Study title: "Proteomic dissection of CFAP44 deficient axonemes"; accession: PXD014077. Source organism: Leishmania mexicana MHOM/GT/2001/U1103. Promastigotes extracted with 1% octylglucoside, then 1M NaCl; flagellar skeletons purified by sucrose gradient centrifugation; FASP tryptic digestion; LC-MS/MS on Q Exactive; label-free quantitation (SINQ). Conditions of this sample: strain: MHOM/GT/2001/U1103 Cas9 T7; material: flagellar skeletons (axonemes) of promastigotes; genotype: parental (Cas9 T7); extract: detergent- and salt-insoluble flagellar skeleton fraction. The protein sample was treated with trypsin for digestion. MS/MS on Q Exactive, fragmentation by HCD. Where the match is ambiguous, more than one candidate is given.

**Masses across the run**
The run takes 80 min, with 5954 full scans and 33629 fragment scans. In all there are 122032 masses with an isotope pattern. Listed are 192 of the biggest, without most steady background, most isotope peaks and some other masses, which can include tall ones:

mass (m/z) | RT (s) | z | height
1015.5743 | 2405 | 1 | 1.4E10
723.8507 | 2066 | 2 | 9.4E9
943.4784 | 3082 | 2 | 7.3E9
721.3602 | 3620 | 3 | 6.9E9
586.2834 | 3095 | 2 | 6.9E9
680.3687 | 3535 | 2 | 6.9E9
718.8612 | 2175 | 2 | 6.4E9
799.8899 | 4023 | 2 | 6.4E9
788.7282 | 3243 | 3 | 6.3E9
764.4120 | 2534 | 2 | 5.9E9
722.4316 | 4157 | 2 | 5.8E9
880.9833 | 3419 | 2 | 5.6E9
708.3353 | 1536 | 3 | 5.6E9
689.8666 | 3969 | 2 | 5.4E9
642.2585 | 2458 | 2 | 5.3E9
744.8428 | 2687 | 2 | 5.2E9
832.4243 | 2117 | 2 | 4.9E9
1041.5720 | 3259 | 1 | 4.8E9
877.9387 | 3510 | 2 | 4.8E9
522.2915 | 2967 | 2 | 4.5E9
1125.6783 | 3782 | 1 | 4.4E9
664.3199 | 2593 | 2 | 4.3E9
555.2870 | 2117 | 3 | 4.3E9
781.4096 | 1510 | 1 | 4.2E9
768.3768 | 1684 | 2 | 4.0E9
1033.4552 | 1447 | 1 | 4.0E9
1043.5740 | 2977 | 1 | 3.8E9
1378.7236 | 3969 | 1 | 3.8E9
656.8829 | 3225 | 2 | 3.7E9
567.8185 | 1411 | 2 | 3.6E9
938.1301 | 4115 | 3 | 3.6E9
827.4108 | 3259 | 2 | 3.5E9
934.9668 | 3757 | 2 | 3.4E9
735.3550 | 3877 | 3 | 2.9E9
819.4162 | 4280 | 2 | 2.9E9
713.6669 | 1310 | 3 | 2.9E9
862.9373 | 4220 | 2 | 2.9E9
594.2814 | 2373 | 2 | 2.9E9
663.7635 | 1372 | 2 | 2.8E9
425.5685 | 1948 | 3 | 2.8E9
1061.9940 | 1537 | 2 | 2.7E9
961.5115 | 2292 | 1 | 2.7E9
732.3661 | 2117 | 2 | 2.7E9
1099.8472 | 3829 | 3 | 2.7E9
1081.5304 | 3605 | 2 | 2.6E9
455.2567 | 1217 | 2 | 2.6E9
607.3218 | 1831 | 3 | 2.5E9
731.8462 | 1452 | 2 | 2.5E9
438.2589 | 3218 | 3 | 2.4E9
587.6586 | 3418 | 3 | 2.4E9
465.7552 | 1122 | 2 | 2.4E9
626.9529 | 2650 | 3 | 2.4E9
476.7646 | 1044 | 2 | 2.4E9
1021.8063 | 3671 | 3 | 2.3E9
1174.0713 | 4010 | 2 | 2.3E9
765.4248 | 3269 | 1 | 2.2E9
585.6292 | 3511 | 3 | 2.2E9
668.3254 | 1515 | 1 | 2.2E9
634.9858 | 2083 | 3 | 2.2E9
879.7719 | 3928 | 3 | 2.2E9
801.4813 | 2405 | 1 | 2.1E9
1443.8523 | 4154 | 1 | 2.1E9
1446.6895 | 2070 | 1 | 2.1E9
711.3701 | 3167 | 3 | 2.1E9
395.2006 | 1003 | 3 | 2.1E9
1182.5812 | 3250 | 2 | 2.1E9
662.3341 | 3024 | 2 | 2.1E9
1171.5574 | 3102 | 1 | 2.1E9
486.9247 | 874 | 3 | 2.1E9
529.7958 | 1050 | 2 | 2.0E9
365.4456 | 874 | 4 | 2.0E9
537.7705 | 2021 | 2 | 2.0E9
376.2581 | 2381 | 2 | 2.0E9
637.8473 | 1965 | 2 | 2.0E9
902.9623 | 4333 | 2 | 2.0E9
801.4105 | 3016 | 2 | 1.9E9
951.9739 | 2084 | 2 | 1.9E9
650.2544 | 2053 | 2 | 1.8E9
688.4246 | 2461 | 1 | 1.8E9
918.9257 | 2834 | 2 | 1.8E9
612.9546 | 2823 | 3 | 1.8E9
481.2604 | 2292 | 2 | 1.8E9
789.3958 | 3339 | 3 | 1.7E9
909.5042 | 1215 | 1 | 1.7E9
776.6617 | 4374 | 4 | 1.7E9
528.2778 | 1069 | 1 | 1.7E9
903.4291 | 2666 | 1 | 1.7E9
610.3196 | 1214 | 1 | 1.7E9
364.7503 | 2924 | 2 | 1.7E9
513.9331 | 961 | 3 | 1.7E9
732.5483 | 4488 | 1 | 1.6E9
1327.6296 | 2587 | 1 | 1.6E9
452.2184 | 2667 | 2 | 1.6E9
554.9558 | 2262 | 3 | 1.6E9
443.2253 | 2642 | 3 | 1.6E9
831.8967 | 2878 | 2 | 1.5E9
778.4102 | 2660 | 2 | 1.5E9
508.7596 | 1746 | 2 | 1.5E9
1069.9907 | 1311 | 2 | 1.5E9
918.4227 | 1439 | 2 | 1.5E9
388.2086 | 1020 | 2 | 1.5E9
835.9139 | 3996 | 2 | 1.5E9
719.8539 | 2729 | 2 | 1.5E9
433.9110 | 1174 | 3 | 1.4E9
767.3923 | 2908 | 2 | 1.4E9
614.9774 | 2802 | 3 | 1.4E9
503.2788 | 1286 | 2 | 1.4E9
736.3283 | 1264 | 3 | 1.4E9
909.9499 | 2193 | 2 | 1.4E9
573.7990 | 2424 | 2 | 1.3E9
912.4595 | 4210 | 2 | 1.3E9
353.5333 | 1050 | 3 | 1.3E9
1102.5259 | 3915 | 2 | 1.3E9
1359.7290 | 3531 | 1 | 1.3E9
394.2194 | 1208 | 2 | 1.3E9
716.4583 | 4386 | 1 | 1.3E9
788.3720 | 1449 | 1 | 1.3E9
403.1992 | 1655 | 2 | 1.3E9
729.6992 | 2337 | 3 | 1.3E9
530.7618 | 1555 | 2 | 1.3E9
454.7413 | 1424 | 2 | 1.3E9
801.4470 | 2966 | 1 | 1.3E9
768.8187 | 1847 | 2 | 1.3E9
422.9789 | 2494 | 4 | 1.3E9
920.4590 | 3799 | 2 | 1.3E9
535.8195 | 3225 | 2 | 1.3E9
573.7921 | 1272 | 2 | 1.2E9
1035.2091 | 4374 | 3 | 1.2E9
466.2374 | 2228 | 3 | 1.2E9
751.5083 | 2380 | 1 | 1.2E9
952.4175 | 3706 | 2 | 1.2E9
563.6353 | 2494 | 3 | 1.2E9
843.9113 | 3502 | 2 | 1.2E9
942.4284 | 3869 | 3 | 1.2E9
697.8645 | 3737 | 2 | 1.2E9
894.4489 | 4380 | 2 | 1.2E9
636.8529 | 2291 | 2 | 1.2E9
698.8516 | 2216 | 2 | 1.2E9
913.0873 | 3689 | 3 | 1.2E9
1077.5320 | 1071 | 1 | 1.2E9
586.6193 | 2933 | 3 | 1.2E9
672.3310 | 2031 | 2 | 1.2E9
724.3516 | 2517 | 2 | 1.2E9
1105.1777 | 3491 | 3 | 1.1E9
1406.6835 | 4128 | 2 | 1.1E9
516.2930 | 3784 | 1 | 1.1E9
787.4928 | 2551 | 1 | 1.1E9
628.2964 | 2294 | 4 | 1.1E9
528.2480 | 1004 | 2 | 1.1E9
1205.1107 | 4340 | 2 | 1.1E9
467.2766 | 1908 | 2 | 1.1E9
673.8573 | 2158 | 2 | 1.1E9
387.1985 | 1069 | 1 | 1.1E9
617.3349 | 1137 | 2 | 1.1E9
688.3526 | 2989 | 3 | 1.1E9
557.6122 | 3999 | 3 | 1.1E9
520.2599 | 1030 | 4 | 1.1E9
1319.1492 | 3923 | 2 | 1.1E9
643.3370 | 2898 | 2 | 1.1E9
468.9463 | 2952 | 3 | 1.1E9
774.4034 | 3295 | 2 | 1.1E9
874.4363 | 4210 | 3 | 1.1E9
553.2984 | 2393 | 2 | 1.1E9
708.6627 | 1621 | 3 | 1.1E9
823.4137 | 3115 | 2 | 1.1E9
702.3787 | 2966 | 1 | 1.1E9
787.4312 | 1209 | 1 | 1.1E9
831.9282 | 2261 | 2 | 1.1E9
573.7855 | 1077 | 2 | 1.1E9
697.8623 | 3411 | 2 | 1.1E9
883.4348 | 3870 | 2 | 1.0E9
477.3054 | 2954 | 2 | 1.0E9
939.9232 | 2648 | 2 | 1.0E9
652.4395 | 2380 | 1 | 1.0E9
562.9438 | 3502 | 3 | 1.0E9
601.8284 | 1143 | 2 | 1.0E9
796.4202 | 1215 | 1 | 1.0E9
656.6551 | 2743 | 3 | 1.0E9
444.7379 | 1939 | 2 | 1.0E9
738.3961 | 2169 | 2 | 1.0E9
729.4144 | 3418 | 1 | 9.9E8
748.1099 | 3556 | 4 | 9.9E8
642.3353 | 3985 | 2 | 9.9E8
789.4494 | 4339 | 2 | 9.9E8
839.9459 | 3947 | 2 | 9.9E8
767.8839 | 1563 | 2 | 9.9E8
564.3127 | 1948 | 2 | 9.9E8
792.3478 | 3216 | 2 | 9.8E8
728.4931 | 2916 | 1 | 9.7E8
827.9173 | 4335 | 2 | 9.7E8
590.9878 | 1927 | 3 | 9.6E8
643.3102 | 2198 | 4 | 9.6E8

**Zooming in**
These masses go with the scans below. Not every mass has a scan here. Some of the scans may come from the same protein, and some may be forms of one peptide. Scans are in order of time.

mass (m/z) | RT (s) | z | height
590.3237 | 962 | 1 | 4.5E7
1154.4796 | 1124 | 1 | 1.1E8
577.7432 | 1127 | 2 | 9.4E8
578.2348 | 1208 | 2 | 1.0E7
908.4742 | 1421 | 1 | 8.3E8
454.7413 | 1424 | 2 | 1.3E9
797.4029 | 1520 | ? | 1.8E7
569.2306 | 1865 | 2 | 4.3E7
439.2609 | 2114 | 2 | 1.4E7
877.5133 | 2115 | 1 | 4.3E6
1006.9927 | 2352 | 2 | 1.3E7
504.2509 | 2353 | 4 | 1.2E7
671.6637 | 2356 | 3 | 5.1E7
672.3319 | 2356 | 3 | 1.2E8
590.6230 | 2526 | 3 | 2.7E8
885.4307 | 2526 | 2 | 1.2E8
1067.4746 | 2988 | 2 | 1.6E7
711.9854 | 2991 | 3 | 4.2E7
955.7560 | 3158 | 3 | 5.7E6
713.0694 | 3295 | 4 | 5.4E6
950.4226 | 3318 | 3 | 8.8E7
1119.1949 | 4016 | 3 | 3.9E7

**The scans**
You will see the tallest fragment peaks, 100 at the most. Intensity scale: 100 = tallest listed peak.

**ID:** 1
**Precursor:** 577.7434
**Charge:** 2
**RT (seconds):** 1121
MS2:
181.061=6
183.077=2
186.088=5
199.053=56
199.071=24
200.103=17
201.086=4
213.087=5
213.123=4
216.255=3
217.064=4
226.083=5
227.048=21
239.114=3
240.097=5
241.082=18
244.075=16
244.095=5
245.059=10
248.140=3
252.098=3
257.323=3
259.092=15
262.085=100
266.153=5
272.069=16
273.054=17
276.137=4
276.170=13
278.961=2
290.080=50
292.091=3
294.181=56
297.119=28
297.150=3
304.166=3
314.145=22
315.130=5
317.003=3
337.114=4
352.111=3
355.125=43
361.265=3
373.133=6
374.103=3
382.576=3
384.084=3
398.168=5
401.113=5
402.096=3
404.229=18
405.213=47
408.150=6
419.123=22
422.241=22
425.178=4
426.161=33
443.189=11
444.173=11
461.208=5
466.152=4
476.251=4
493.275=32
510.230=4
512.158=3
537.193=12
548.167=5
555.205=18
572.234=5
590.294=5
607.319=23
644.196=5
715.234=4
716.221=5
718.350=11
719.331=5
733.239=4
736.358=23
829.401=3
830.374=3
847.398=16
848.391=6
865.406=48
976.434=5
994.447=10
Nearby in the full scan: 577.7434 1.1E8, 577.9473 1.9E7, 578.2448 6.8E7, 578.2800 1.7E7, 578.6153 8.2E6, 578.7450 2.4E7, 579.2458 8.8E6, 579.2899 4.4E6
Call: C[Carbamidomethyl]EEENAQFK [0.99]
What each peak is: 186.09 [int(NA)]; 200.10 [int(AQ)]; 241.08 [int(EE-H2O)]; 259.09 [int(EE)]; 262.09 [a2]; 272.07 [b2-H2O]; 276.17 [y2-H2O]; 290.08 [b2]; 294.18 [y2]; 297.12 [int(ENA-H2O)]; 304.17 [y5++]; 314.15 [int(NAQ)]; 315.13 [int(ENA)]; 355.13 [int(EEN-H2O)]; 373.13 [int(EEN)]; 401.11 [b3-H2O]; 404.23 [y3-H2O]; 405.21 [y3-NH3]; 419.12 [b3]; 422.24 [y3]; 443.19 [int(ENAQ)]; 444.17 [int(EENA)]; 476.25 [y4-NH3]; 493.28 [y4]; 548.17 [b4]; 590.29 [y5-NH3]; 607.32 [y5]; 644.20 [b5-H2O]; 715.23 [b6-H2O]; 716.22 [b6-NH3]; 718.35 [y6-H2O]; 719.33 [y6-NH3]; 733.24 [b6]; 736.36 [y6]; 847.40 [y7-H2O]; 848.39 [y7-NH3]; 865.41 [y7]; 976.43 [y8-H2O]; 994.45 [y8]

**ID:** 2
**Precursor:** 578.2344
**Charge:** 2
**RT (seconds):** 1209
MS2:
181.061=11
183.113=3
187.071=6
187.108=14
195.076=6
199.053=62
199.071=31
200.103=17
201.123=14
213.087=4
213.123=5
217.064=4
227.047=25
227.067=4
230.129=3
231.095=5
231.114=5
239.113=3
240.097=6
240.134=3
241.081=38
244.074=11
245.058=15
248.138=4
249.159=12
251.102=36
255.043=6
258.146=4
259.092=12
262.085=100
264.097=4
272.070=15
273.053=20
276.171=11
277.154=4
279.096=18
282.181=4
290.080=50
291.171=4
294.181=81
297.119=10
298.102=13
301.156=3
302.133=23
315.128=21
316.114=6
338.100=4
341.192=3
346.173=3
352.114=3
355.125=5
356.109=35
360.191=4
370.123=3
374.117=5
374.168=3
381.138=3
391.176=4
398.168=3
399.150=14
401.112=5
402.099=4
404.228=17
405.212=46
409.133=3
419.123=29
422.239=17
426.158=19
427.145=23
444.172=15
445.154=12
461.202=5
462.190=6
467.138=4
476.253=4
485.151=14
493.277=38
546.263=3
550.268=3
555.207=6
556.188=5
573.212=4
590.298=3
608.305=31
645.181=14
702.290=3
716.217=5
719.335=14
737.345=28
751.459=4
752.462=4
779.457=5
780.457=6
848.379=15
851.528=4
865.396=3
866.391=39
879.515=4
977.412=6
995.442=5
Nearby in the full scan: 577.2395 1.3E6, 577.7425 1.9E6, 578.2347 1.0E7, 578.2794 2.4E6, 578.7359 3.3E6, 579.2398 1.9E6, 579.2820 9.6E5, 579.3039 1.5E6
Against scan 1, the neutral mass is about 0.98 Da heavier. Shared peaks include scan 1's b2, b3, y2, y3 and y4. Moved by the same mass: scan 1's y5 to 608.31, y6 to 737.35, y7 to 866.39.
Call: C[Carbamidomethyl]EEEN[Deamidated]AQFK [0.99]
What each peak is: 187.07 [int(N[Deamidated]A)]; 200.10 [int(AQ)]; 241.08 [int(EE-H2O)]; 259.09 [int(EE)]; 262.09 [a2]; 272.07 [b2-H2O]; 276.17 [y2-H2O]; 277.15 [y2-NH3]; 290.08 [b2]; 294.18 [y2]; 298.10 [int(EN[Deamidated]A-H2O)]; 315.13 [int(N[Deamidated]AQ)]; 316.11 [int(EN[Deamidated]A)]; 356.11 [int(EEN[Deamidated]-H2O)]; 374.12 [int(EEN[Deamidated])]; 401.11 [b3-H2O]; 404.23 [y3-H2O]; 405.21 [y3-NH3]; 419.12 [b3]; 422.24 [y3]; 444.17 [int(EN[Deamidated]AQ)]; 445.15 [int(EEN[Deamidated]A)]; 476.25 [y4-NH3]; 493.28 [y4]; 608.31 [y5]; 645.18 [b5-H2O]; 716.22 [b6-H2O]; 719.34 [y6-H2O]; 737.35 [y6]; 848.38 [y7-H2O]; 866.39 [y7]; 977.41 [y8-H2O]

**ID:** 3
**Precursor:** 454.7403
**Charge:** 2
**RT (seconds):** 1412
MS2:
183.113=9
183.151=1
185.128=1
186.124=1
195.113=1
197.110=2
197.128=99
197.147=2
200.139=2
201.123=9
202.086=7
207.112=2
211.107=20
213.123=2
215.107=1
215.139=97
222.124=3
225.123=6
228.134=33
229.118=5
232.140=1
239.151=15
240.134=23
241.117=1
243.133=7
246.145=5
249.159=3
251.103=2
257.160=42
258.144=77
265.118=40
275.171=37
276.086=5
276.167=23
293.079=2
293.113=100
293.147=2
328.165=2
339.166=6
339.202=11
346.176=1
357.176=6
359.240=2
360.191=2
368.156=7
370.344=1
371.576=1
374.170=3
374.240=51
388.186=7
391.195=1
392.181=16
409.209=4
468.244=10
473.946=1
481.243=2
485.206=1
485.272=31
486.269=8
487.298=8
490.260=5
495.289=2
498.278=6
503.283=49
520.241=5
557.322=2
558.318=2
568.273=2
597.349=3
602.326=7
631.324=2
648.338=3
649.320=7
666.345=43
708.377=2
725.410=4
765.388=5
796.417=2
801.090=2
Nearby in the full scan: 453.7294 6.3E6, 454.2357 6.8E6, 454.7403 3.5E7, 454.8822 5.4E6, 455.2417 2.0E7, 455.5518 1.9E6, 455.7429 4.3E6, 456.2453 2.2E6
Call: EIYEVQK [0.98]
What each peak is: 200.14 [int(VQ-CO)]; 201.12 [int(EV-CO)]; 211.11 [int(EV-H2O)]; 215.14 [a2]; 225.12 [b2-H2O]; 228.13 [int(VQ)]; 229.12 [int(EV)]; 243.13 [b2]; 257.16 [y2-H2O]; 258.14 [y2-NH3]; 265.12 [int(YE-CO)]; 275.17 [y2]; 293.11 [int(YE)]; 339.17 [int(EVQ-H2O)]; 357.18 [int(EVQ)]; 374.17 [int(YEV-H2O)]; 374.24 [y3]; 388.19 [b3-H2O]; 392.18 [int(YEV)]; 485.27 [y4-H2O]; 503.28 [y4]; 520.24 [int(YEVQ)]; 648.34 [y5-H2O]; 649.32 [y5-NH3]; 666.35 [y5]
Another precursor seems to contribute: TEHLSSSMVDTR (3+), giving 276.17 [y2]; 368.16 [b3]; 391.20 [y3]; 481.24 [b4]; 490.26 [y4]; 568.27 [b5]

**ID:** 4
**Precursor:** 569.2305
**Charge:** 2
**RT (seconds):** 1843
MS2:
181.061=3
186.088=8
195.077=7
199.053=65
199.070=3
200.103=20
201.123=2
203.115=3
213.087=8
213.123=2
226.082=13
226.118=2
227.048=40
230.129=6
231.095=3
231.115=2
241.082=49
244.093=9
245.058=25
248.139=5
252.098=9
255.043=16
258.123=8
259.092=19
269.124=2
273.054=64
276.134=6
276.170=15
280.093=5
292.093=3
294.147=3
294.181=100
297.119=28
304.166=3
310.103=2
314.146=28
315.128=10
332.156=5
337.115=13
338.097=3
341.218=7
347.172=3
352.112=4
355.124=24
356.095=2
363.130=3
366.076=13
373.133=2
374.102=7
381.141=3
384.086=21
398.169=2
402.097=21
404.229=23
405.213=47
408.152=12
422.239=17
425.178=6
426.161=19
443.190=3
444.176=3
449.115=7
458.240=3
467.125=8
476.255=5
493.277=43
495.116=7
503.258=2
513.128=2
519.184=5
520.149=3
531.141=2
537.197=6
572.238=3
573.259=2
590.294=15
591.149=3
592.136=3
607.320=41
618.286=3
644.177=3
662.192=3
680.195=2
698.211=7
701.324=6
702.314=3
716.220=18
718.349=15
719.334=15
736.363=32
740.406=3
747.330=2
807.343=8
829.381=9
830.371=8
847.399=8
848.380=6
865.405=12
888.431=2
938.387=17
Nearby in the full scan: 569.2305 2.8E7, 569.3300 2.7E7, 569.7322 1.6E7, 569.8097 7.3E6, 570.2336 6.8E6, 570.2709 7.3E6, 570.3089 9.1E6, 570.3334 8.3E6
Against scan 1, this peptide measures about 17.03 Da lighter. The peaks in common include scan 1's y2, y3, y4, y5, y5++, y6 and y7. Shifted by that mass: that scan's b2 to 273.05, b3 to 402.10, b4 to 531.14, b6 to 716.22.
Call: C[Pyro-carbamidomethyl]EEENAQFK [0.75]; or another sequence or form [0.25]
What each peak is: 186.09 [int(NA)]; 200.10 [int(AQ)]; 226.08 [int(EN-H2O)]; 241.08 [int(EE-H2O)]; 244.09 [int(EN)]; 245.06 [a2]; 248.14 [int(QF-CO)]; 255.04 [b2-H2O]; 259.09 [int(EE)]; 273.05 [b2]; 276.13 [int(QF)]; 276.17 [y2-H2O]; 294.18 [y2]; 297.12 [int(ENA-H2O)]; 304.17 [y5++]; 314.15 [int(NAQ)]; 315.13 [int(ENA)]; 347.17 [int(AQF)]; 355.12 [int(EEN-H2O)]; 373.13 [int(EEN)]; 374.10 [a3]; 384.09 [b3-H2O]; 402.10 [b3]; 404.23 [y3-H2O]; 405.21 [y3-NH3]; 422.24 [y3]; 443.19 [int(ENAQ)]; 444.18 [int(EENA)]; 476.26 [y4-NH3]; 493.28 [y4]; 513.13 [b4-H2O]; 531.14 [b4]; 590.29 [y5-NH3]; 607.32 [y5]; 698.21 [b6-H2O]; 716.22 [b6]; 718.35 [y6-H2O]; 719.33 [y6-NH3]; 736.36 [y6]; 847.40 [y7-H2O]; 848.38 [y7-NH3]; 865.41 [y7]

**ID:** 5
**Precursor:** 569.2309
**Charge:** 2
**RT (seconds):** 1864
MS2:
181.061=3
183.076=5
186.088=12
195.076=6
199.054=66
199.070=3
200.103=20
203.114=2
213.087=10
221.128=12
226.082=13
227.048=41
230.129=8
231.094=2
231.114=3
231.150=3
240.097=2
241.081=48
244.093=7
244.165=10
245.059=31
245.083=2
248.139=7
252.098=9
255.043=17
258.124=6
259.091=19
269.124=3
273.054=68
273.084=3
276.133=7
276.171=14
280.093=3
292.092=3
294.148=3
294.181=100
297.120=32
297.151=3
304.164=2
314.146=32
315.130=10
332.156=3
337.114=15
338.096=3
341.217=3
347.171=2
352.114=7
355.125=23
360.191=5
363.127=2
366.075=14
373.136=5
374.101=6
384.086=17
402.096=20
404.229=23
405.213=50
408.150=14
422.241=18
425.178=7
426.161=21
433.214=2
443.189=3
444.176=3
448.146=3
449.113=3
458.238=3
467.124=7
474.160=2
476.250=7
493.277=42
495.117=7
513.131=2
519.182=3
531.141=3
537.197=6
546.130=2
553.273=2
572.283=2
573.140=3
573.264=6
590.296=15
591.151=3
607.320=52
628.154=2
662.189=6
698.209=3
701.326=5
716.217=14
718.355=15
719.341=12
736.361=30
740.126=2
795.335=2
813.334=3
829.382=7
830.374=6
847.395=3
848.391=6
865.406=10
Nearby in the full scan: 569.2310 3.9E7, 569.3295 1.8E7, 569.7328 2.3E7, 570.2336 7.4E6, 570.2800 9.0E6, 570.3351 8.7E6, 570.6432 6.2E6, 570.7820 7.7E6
Against scan 1, this peptide measures about 17.02 Da lighter. The peaks in common include that scan's y2, y3, y4, y5, y5++, y6 and y7. Moved by the same mass: that scan's b2 to 273.05, b3 to 402.10, b4 to 531.14, b6 to 716.22.
Call: C[Pyro-carbamidomethyl]EEENAQFK [0.75]; or another sequence or form [0.25]
What each peak is: 186.09 [int(NA)]; 200.10 [int(AQ)]; 226.08 [int(EN-H2O)]; 241.08 [int(EE-H2O)]; 244.09 [int(EN)]; 245.06 [a2]; 248.14 [int(QF-CO)]; 255.04 [b2-H2O]; 259.09 [int(EE)]; 273.05 [b2]; 276.13 [int(QF)]; 276.17 [y2-H2O]; 294.18 [y2]; 297.12 [int(ENA-H2O)]; 304.16 [y5++]; 314.15 [int(NAQ)]; 315.13 [int(ENA)]; 347.17 [int(AQF)]; 355.13 [int(EEN-H2O)]; 373.14 [int(EEN)]; 374.10 [a3]; 384.09 [b3-H2O]; 402.10 [b3]; 404.23 [y3-H2O]; 405.21 [y3-NH3]; 422.24 [y3]; 443.19 [int(ENAQ)]; 444.18 [int(EENA)]; 476.25 [y4-NH3]; 493.28 [y4]; 513.13 [b4-H2O]; 531.14 [b4]; 590.30 [y5-NH3]; 607.32 [y5]; 628.15 [b5-NH3]; 698.21 [b6-H2O]; 716.22 [b6]; 718.36 [y6-H2O]; 719.34 [y6-NH3]; 736.36 [y6]; 847.40 [y7-H2O]; 865.41 [y7]

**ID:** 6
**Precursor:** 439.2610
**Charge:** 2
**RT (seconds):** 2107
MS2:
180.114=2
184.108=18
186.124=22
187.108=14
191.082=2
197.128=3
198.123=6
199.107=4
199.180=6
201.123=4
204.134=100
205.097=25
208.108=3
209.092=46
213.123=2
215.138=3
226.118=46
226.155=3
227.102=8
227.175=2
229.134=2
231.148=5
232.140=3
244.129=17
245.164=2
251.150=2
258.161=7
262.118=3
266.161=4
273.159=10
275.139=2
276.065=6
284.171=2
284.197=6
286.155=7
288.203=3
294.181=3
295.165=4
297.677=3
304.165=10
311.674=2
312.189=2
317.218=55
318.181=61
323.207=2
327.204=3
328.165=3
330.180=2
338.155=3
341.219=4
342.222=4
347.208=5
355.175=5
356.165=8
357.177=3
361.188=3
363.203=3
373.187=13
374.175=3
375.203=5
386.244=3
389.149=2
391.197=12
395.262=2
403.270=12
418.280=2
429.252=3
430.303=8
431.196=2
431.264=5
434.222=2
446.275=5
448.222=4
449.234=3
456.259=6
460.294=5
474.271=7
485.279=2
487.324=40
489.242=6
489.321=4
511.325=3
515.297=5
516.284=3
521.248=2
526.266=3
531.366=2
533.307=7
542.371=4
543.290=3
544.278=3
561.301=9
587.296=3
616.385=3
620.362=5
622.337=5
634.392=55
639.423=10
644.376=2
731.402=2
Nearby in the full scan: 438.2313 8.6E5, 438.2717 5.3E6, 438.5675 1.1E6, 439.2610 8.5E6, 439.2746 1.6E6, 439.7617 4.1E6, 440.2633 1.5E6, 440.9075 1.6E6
Call: DKFGLIGK [0.99]
What each peak is: 186.12 [y2-H2O]; 187.11 [y2-NH3]; 199.18 [int(LI-CO)]; 204.13 [y2]; 205.10 [int(FG)]; 226.12 [b2-H2O]; 227.10 [b2-NH3]; 227.18 [int(LI)]; 244.13 [b2]; 284.20 [int(GLI)]; 317.22 [y3]; 318.18 [int(FGL)]; 341.22 [int(GLIG)]; 363.20 [a3]; 373.19 [b3-H2O]; 391.20 [b3]; 430.30 [y4]; 431.20 [b4-NH3]; 431.26 [int(FGLI)]; 446.28 [int(KFGL)]; 448.22 [b4]; 487.32 [y5]; 533.31 [a5]; 543.29 [b5-H2O]; 544.28 [b5-NH3]; 561.30 [b5]; 634.39 [y6]; 731.40 [b7]

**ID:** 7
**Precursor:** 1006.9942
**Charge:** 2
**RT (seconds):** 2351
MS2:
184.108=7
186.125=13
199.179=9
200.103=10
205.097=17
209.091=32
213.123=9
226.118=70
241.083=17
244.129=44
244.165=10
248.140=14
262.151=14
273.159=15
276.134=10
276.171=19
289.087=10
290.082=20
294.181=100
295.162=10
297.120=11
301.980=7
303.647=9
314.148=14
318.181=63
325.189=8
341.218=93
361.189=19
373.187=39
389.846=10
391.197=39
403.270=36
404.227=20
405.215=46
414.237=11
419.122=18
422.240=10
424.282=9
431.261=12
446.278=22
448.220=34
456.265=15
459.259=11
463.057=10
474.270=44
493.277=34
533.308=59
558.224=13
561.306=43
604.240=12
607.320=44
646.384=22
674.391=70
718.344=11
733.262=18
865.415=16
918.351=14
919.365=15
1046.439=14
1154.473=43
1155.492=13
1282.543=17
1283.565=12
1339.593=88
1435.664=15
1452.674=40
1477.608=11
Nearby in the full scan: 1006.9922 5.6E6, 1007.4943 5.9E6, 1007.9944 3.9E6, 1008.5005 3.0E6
Relative to scan 1, this peptide measures about 858.50 Da heavier. The peaks in common include that scan's y2, y3, y4 and y5.
Call: DKFGLIGKC[Carbamidomethyl]EEENAQFK [0.99]
What each peak is: 186.13 [int(GK)]; 200.10 [int(AQ)]; 205.10 [int(FG)]; 226.12 [b2-H2O]; 244.13 [b2]; 248.14 [int(QF-CO)]; 276.13 [int(QF)]; 276.17 [y2-H2O]; 290.08 [int(C[Carbamidomethyl]E)]; 294.18 [y2]; 314.15 [int(NAQ)]; 318.18 [int(FGL)]; 341.22 [int(GLIG)]; 373.19 [b3-H2O]; 391.20 [b3]; 404.23 [y3-H2O]; 405.22 [y3-NH3]; 419.12 [int(C[Carbamidomethyl]EE)]; 422.24 [y3]; 446.28 [int(KFGL)]; 448.22 [b4]; 493.28 [y4]; 533.31 [a5]; 561.31 [b5]; 607.32 [y5]; 674.39 [b6]; 1154.47 [y9]; 1339.59 [y11]; 1435.66 [y12-NH3]; 1452.67 [y12]

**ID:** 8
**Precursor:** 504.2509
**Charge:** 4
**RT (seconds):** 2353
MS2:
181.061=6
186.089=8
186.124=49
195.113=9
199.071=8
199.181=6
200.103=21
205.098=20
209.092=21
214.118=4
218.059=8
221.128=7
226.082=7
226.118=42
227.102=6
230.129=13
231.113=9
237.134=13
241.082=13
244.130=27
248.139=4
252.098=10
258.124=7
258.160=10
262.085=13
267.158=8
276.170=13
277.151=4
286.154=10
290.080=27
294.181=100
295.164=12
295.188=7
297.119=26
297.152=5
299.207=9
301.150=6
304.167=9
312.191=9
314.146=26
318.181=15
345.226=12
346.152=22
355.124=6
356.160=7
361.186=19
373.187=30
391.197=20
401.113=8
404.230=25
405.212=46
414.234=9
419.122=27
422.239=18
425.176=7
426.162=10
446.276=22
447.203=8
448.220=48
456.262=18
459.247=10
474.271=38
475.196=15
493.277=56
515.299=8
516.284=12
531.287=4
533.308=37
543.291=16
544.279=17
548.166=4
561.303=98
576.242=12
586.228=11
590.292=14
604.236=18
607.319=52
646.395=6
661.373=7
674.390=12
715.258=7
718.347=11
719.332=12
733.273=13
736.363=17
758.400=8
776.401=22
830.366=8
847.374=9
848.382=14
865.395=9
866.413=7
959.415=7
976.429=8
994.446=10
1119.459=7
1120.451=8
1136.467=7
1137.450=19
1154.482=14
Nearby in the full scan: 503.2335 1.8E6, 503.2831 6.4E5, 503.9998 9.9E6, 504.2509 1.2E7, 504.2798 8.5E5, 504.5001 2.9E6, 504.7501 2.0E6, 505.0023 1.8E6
Call: DKFGLIGKC[Carbamidomethyl]EEENAQFK isolated at M+1 [0.99]
What each peak is: 186.09 [int(NA)]; 186.12 [int(GK)]; 200.10 [int(AQ)]; 205.10 [int(FG)]; 226.12 [b2-H2O]; 227.10 [b2-NH3]; 244.13 [b2]; 262.09 [int(C[Carbamidomethyl]E-CO)]; 276.17 [y2-H2O]; 290.08 [int(C[Carbamidomethyl]E)]; 294.18 [y2]; 299.21 [int(IGK)]; 304.17 [y5++]; 314.15 [int(NAQ)]; 318.18 [int(FGL)]; 346.15 [int(GKC[Carbamidomethyl])]; 373.19 [b3-H2O]; 391.20 [b3]; 401.11 [int(C[Carbamidomethyl]EE-H2O)]; 404.23 [y3-H2O]; 405.21 [y3-NH3]; 419.12 [int(C[Carbamidomethyl]EE)]; 422.24 [y3]; 446.28 [int(KFGL)]; 447.20 [y11+++]; 448.22 [b4]; 475.20 [int(GKC[Carbamidomethyl]E)]; 493.28 [y4]; 533.31 [a5]; 543.29 [b5-H2O]; 544.28 [b5-NH3]; 548.17 [int(C[Carbamidomethyl]EEE)]; 561.30 [b5]; 590.29 [y5-NH3]; 607.32 [y5]; 646.40 [a6]; 674.39 [b6]; 718.35 [y6-H2O]; 719.33 [y6-NH3]; 736.36 [y6]; 848.38 [y7-NH3]; 976.43 [y8-H2O]; 994.45 [y8]; 1136.47 [y9-H2O]; 1137.45 [y9-NH3]; 1154.48 [y9]

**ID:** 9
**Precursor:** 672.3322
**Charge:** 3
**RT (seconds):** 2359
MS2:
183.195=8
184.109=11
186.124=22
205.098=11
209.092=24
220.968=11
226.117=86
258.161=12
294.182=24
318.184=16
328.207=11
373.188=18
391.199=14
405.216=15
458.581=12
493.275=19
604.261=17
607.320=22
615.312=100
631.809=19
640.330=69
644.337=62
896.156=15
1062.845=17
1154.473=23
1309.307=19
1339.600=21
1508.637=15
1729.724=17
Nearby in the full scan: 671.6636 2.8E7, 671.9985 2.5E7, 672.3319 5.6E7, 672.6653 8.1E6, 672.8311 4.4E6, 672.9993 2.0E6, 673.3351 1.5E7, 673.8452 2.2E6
Call: DKFGLIGKC[Carbamidomethyl]EEENAQFK isolated at M+2 [0.90]
What each peak is: 226.12 [b2-H2O]; 294.18 [y2]; 318.18 [int(FGL)]; 373.19 [b3-H2O]; 391.20 [b3]; 405.22 [y3-NH3]; 493.28 [y4]; 607.32 [y5]; 1154.47 [y9]; 1339.60 [y11]

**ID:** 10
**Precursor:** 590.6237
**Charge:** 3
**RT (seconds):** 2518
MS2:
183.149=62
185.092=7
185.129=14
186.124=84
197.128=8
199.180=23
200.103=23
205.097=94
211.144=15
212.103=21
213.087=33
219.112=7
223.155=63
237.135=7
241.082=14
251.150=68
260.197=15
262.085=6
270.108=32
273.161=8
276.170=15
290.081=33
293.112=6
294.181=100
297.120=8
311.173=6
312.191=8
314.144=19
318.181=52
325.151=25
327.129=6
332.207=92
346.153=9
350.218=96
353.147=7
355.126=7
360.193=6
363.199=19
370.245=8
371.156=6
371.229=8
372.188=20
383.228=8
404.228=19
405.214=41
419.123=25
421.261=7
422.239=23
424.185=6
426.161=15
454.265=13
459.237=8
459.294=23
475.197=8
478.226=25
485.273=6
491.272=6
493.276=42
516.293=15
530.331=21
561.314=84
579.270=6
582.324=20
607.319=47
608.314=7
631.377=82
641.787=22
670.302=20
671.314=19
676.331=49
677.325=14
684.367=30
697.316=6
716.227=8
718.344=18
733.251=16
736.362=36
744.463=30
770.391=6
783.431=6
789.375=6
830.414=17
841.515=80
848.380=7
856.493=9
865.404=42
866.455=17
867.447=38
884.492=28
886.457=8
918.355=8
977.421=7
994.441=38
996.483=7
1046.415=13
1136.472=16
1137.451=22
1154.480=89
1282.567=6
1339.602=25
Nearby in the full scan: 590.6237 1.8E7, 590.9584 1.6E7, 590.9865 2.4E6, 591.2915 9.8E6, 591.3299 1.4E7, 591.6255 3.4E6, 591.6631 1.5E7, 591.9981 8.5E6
Against scan 7, this peptide measures about 243.12 Da lighter. Shared peaks include that scan's y2, y3, y4, y5, y9 and y11. Moved by the same mass: that scan's b4 to 205.10 (b2 here), b5 to 318.18 (b3 here).
Call: FGLIGKC[Carbamidomethyl]EEENAQFK [0.99]
What each peak is: 205.10 [b2]; 276.17 [y2-H2O]; 294.18 [y2]; 314.14 [int(NAQ)]; 318.18 [b3]; 346.15 [int(GKC[Carbamidomethyl])]; 404.23 [y3-H2O]; 405.21 [y3-NH3]; 419.12 [int(C[Carbamidomethyl]EE)]; 422.24 [y3]; 459.24 [int(IGKC[Carbamidomethyl])]; 475.20 [int(GKC[Carbamidomethyl]E)]; 493.28 [y4]; 607.32 [y5]; 641.79 [y10++]; 670.30 [y11++]; 718.34 [y6-H2O]; 736.36 [y6]; 848.38 [y7-NH3]; 865.40 [y7]; 977.42 [y8-NH3]; 994.44 [y8]; 1136.47 [y9-H2O]; 1137.45 [y9-NH3]; 1154.48 [y9]; 1282.57 [y10]; 1339.60 [y11]
Another precursor seems to contribute: IGRIEDVTPIPTDSTR (3+), giving 363.20 [y3]; 478.23 [y4]; 579.27 [y5]; 684.37 [b6]; 783.43 [b7]; 886.46 [y8]

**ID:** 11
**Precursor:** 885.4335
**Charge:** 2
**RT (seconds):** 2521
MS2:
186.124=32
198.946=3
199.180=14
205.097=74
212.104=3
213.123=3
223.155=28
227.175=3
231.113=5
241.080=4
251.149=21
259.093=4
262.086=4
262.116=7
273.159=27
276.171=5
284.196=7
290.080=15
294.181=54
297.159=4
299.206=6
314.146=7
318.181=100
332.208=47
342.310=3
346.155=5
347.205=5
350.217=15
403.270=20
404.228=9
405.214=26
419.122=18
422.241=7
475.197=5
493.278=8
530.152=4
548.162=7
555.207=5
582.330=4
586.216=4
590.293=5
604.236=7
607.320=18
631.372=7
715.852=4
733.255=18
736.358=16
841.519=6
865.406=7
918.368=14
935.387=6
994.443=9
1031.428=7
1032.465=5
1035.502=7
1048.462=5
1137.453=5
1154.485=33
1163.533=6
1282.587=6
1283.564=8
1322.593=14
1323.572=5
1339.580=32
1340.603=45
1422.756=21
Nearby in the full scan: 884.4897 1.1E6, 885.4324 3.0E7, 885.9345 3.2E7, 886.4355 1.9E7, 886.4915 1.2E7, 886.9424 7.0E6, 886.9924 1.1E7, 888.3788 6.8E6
Same neutral mass as scan 10, at another charge and at about the same time. The peaks in common include that scan's y4, y5, y6, y7, y8, y9, y10 and y11.
Call: FGLIGKC[Carbamidomethyl]EEENAQFK [0.99]
What each peak is: 186.12 [int(GK)]; 199.18 [int(LI-CO)]; 205.10 [b2]; 227.18 [int(LI)]; 241.08 [int(EE-H2O)]; 259.09 [int(EE)]; 262.09 [int(C[Carbamidomethyl]E-CO)]; 276.17 [y2-H2O]; 284.20 [int(GLI)]; 290.08 [int(C[Carbamidomethyl]E)]; 294.18 [y2]; 299.21 [int(IGK)]; 314.15 [int(NAQ)]; 318.18 [b3]; 346.16 [int(GKC[Carbamidomethyl])]; 404.23 [y3-H2O]; 405.21 [y3-NH3]; 419.12 [int(C[Carbamidomethyl]EE)]; 422.24 [y3]; 475.20 [int(GKC[Carbamidomethyl]E)]; 493.28 [y4]; 548.16 [int(C[Carbamidomethyl]EEE)]; 590.29 [y5-NH3]; 607.32 [y5]; 736.36 [y6]; 865.41 [y7]; 994.44 [y8]; 1137.45 [y9-NH3]; 1154.49 [y9]; 1163.53 [b10]; 1282.59 [y10]; 1339.58 [y11]

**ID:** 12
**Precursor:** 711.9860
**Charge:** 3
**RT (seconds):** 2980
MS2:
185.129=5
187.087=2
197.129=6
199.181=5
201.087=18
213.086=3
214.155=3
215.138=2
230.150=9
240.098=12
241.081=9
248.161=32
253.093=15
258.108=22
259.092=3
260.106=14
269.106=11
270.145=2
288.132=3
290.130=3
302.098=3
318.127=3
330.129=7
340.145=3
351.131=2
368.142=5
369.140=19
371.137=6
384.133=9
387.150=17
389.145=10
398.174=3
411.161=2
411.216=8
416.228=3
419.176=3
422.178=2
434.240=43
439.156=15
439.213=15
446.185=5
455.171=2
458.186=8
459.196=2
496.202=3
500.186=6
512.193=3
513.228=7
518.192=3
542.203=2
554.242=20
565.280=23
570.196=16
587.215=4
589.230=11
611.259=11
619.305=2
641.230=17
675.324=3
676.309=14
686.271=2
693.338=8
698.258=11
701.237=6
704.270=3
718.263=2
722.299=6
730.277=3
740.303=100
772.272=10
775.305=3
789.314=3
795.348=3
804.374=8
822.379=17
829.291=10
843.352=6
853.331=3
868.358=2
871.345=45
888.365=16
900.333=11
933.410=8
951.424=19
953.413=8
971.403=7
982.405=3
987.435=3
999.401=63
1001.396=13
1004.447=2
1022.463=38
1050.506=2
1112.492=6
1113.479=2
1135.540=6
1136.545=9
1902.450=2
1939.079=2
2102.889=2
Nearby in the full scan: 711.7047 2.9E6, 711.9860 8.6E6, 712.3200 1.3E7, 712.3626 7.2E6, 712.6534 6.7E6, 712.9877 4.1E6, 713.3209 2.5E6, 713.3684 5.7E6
Call: VAMHDGEMQIAEEQMWTK [0.99]
What each peak is: 185.13 [int(IA)]; 201.09 [int(AE)]; 230.15 [y2-H2O]; 240.10 [int(EQ-H2O)]; 241.08 [int(EE-H2O)]; 248.16 [y2]; 253.09 [int(HD)]; 258.11 [int(EQ)]; 259.09 [int(EE)]; 260.11 [int(MQ)]; 269.11 [int(MH)]; 288.13 [int(WT)]; 290.13 [int(MW-CO)]; 302.10 [int(DGE)]; 318.13 [int(MW)]; 330.13 [int(AEE)]; 340.15 [int(AMH)]; 369.14 [int(EEQ-H2O)]; 384.13 [int(MHD)]; 387.15 [int(EEQ)]; 411.22 [a4]; 416.23 [y3-H2O]; 419.18 [int(MWT)]; 434.24 [y3]; 439.16 [int(HDGE)]; 439.21 [b4]; 446.19 [int(QMW)]; 455.17 [int(AMHD)]; 458.19 [int(AEEQ)]; 518.19 [int(EEQM)]; 554.24 [b5]; 565.28 [y4]; 611.26 [b6]; 675.32 [y5-H2O]; 676.31 [y5-NH3]; 693.34 [y5]; 722.30 [b7-H2O]; 740.30 [b7]; 804.37 [y6-H2O]; 822.38 [y6]; 843.35 [a8]; 853.33 [b8-H2O]; 871.35 [b8]; 933.41 [y7-H2O]; 951.42 [y7]; 971.40 [a9]; 999.40 [b9]; 1004.45 [y8-H2O]; 1022.46 [y8]; 1112.49 [b10]; 1135.54 [y9]

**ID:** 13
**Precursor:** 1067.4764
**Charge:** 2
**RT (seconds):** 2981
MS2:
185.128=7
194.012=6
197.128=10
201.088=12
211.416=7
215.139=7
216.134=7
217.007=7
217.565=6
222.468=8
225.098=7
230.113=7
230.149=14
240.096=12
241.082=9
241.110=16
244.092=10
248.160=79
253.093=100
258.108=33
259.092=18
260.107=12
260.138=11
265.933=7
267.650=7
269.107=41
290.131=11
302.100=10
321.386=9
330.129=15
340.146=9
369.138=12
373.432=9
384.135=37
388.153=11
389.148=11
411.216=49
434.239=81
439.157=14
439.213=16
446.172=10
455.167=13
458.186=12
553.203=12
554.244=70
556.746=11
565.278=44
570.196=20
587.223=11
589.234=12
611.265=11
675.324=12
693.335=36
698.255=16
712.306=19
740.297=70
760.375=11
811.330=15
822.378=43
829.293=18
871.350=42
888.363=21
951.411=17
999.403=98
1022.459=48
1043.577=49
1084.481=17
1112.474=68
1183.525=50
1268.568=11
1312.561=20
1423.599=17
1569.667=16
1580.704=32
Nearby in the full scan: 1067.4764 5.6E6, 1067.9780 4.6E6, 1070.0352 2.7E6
Same neutral mass as scan 12, in a different charge state and at about the same time. Recurring here: scan 12's b10, y2, y3, y4, y5, y6, y7 and y8.
Call: VAMHDGEMQIAEEQMWTK [0.99]
What each peak is: 185.13 [int(IA)]; 201.09 [int(AE)]; 225.10 [int(HD-CO)]; 230.11 [int(EQ-CO)]; 230.15 [y2-H2O]; 240.10 [int(EQ-H2O)]; 241.08 [int(EE-H2O)]; 241.11 [int(MH-CO)]; 248.16 [y2]; 253.09 [int(HD)]; 258.11 [int(EQ)]; 259.09 [int(EE)]; 260.11 [int(MQ)]; 269.11 [int(MH)]; 302.10 [int(DGE)]; 330.13 [int(AEE)]; 340.15 [int(AMH)]; 384.14 [int(MHD)]; 389.15 [int(EMQ)]; 411.22 [a4]; 434.24 [y3]; 439.16 [int(HDGE)]; 439.21 [b4]; 446.17 [int(GEMQ)]; 455.17 [int(AMHD)]; 458.19 [int(AEEQ)]; 554.24 [b5]; 556.75 [b10++]; 565.28 [y4]; 611.27 [b6]; 675.32 [y5-H2O]; 693.34 [y5]; 712.31 [b13-H2O++]; 740.30 [b7]; 822.38 [y6]; 871.35 [b8]; 951.41 [y7]; 999.40 [b9]; 1022.46 [y8]; 1084.48 [a10]; 1112.47 [b10]; 1183.53 [b11]; 1312.56 [b12]; 1423.60 [b13-H2O]; 1569.67 [b14]; 1580.70 [y13]

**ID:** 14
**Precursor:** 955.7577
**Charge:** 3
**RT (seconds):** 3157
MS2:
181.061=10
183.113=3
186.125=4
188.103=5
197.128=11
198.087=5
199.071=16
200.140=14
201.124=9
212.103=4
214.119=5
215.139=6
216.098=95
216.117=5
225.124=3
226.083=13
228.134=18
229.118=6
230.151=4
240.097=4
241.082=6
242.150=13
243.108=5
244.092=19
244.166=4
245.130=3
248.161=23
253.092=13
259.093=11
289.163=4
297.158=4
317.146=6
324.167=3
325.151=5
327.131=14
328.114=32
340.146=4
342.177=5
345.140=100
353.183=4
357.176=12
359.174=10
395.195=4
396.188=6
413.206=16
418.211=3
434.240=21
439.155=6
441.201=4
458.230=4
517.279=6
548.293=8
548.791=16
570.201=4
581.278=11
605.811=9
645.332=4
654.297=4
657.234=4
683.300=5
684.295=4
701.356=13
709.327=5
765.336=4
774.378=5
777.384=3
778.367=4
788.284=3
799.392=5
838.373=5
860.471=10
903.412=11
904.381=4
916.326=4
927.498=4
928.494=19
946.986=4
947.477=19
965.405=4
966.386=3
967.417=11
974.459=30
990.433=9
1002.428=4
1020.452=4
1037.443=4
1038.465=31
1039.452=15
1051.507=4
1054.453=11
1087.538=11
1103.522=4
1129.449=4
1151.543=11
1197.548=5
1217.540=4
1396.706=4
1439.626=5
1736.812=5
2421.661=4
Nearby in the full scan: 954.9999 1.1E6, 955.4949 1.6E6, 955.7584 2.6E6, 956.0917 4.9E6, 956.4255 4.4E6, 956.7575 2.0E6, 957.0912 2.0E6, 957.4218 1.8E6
Call: TNEIQNVAMHDGEM[Oxidation]QIAEEQM[Oxidation]WTK [0.95]
What each peak is: 186.13 [int(NV-CO)]; 188.10 [a2]; 198.09 [b2-H2O]; 199.07 [b2-NH3]; 214.12 [int(NV)]; 216.10 [b2]; 226.08 [int(NE-H2O)]; 230.15 [y2-H2O]; 241.08 [int(EE-H2O)]; 242.15 [int(IQ)]; 243.11 [int(QN)]; 244.09 [int(NE)]; 248.16 [y2]; 253.09 [int(HD)]; 259.09 [int(EE)]; 317.15 [a3]; 327.13 [b3-H2O]; 328.11 [b3-NH3]; 340.15 [int(AMH)]; 342.18 [int(QNV)]; 345.14 [b3]; 357.18 [int(NEI)]; 434.24 [y3]; 439.16 [int(HDGE)]; 441.20 [b4-NH3]; 458.23 [b4]; 517.28 [y4-CH4SO]; 581.28 [y4]; 645.33 [y5-CH4SO]; 683.30 [b6-NH3]; 709.33 [y5]; 774.38 [y6-CH4SO]; 799.39 [b7]; 838.37 [y6]; 967.42 [y7]; 974.46 [y8-CH4SO]; 1020.45 [y8-H2O]; 1038.47 [y8]; 1087.54 [y9-CH4SO]; 1151.54 [y9]; 1439.63 [b13]

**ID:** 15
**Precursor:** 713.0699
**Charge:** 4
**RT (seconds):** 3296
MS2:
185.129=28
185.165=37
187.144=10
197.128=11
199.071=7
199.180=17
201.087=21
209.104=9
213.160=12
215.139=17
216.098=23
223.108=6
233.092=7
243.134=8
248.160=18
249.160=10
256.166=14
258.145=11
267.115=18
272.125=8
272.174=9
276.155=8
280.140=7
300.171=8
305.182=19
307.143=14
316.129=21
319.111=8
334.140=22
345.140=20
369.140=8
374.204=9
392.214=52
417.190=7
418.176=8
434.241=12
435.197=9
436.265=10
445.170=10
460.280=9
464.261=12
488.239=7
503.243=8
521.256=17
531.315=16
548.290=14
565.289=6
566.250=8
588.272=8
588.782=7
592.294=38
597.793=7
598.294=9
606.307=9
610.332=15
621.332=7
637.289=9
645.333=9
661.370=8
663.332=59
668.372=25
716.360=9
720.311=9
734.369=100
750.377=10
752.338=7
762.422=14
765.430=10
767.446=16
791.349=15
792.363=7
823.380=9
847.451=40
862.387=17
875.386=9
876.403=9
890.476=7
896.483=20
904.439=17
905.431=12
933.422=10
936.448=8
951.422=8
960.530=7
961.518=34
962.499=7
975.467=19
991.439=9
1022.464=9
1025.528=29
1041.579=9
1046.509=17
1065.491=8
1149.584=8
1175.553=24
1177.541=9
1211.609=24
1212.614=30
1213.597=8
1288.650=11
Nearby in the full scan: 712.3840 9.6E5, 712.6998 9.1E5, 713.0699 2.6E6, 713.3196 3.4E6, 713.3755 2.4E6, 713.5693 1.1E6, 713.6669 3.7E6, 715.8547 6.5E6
Compared with scan 14, the neutral mass is about 16.00 Da lighter. Shared peaks include that scan's b2, b3, y2 and y3. Shifted by that mass: scan 14's y4 to 565.29, y7 to 951.42, y8 to 1022.46.
Call: TNEIQNVAMHDGEM[Oxidation]QIAEEQMWTK [0.70]; or TNEIQNVAM[Oxidation]HDGEMQIAEEQMWTK [0.20]
The doubt is over which residue is modified.
What each peak is, taking the likeliest candidate: 199.07 [b2-NH3]; 216.10 [b2]; 248.16 [y2]; 345.14 [b3]; 434.24 [y3]; 565.29 [y4]; 720.31 [b13++]; 933.42 [y7-H2O]; 951.42 [y7]; 1022.46 [y8]
Another precursor seems to contribute: YSTIAQTLLQC[Carbamidomethyl]K (2+), giving 307.14 [y2]; 548.29 [y4]; 661.37 [y5]; 762.42 [y6]; 890.48 [y7]; 961.52 [y8]

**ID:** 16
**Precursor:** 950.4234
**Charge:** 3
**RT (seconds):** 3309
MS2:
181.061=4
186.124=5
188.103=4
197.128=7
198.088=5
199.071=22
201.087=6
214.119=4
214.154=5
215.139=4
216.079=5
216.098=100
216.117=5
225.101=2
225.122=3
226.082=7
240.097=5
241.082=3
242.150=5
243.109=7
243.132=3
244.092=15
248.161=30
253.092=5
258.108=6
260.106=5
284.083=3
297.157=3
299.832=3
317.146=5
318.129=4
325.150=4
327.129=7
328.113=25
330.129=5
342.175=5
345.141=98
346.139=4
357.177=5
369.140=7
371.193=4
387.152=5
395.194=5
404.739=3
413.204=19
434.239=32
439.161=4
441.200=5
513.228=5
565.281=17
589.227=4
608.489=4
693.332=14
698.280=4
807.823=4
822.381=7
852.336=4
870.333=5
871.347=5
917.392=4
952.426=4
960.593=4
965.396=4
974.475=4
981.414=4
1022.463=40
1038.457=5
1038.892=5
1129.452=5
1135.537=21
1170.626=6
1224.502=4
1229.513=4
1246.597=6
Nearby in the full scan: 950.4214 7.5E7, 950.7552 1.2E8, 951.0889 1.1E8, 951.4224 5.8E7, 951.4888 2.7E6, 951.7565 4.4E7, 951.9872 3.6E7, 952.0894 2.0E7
Call: TNEIQNVAM[Oxidation]HDGEMQIAEEQMWTK [0.45]; or TNEIQNVAMHDGEM[Oxidation]QIAEEQMWTK [0.45]
The doubt is over which residue is modified.
What each peak is, taking the likeliest candidate: 186.12 [int(NV-CO)]; 188.10 [a2]; 198.09 [b2-H2O]; 199.07 [b2-NH3]; 201.09 [int(AE)]; 214.12 [int(NV)]; 214.15 [int(IQ-CO)]; 215.14 [int(EI-CO)]; 216.10 [b2]; 225.12 [int(EI-H2O)]; 226.08 [int(NE-H2O)]; 240.10 [int(EQ-H2O)]; 242.15 [int(IQ)]; 243.11 [int(QN)]; 243.13 [int(EI)]; 244.09 [int(NE)]; 248.16 [y2]; 253.09 [int(HD)]; 258.11 [int(EQ)]; 260.11 [int(MQ)]; 317.15 [a3]; 318.13 [int(MW)]; 327.13 [b3-H2O]; 328.11 [b3-NH3]; 330.13 [int(AEE)]; 342.18 [int(QNV)]; 345.14 [b3]; 357.18 [int(NEI)]; 369.14 [int(EEQ-H2O)]; 371.19 [int(EIQ)]; 387.15 [int(EEQ)]; 434.24 [y3]; 441.20 [b4-NH3]; 565.28 [y4]; 693.33 [y5]; 822.38 [y6]; 981.41 [y16-H2O++]; 1022.46 [y8]; 1135.54 [y9]

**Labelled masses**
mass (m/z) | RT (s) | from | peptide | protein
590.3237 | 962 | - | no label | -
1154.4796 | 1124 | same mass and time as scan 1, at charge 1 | C[Carbamidomethyl]EEENAQFK | Paraflagellar rod protein 1D (E9ALP7)
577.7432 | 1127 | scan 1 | C[Carbamidomethyl]EEENAQFK | Paraflagellar rod protein 1D (E9ALP7)
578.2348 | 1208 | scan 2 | C[Carbamidomethyl]EEEN[Deamidated]AQFK | Paraflagellar rod protein 1D (E9ALP7)
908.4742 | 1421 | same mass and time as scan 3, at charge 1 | EIYEVQK | Paraflagellar rod protein 1D (E9ALP7)
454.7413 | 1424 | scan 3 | EIYEVQK | Paraflagellar rod protein 1D (E9ALP7)
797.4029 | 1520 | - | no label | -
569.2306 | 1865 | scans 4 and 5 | C[Pyro-carbamidomethyl]EEENAQFK (uncertain) | Paraflagellar rod protein 1D (E9ALP7), if the peptide is right
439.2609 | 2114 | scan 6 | DKFGLIGK | Paraflagellar rod protein 1D (E9ALP7)
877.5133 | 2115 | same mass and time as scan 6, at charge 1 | DKFGLIGK | Paraflagellar rod protein 1D (E9ALP7)
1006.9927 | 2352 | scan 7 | DKFGLIGKC[Carbamidomethyl]EEENAQFK | Paraflagellar rod protein 1D (E9ALP7)
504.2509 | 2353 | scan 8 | DKFGLIGKC[Carbamidomethyl]EEENAQFK isolated at M+1 | Paraflagellar rod protein 1D (E9ALP7)
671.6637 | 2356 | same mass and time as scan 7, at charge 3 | DKFGLIGKC[Carbamidomethyl]EEENAQFK | Paraflagellar rod protein 1D (E9ALP7)
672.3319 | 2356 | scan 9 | DKFGLIGKC[Carbamidomethyl]EEENAQFK isolated at M+2 | Paraflagellar rod protein 1D (E9ALP7)
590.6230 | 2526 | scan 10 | FGLIGKC[Carbamidomethyl]EEENAQFK | Paraflagellar rod protein 1D (E9ALP7)
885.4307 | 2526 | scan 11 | FGLIGKC[Carbamidomethyl]EEENAQFK | Paraflagellar rod protein 1D (E9ALP7)
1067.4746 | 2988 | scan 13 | VAMHDGEMQIAEEQMWTK | Paraflagellar rod protein 1D (E9ALP7)
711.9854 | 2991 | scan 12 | VAMHDGEMQIAEEQMWTK | Paraflagellar rod protein 1D (E9ALP7)
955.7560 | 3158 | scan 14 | TNEIQNVAMHDGEM[Oxidation]QIAEEQM[Oxidation]WTK | Paraflagellar rod protein 1D (E9ALP7)
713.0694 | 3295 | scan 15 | TNEIQNVAMHDGEM[Oxidation]QIAEEQMWTK (site uncertain) | Paraflagellar rod protein 1D (E9ALP7)
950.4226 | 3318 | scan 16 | TNEIQNVAM[Oxidation]HDGEMQIAEEQMWTK (site uncertain) | Paraflagellar rod protein 1D (E9ALP7)
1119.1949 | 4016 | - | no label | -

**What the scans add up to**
- Scans 1, 2, 3, 6, 7, 8, 9, 10, 11, 12, 13, 14, 15 and 16: 7 peptides of Paraflagellar rod protein 1D (LMXM_08_29_1760, E9ALP7). These scans cover residues 197-220 and 233-256 of its 595 residues. Scans 4 and 5 may belong here too.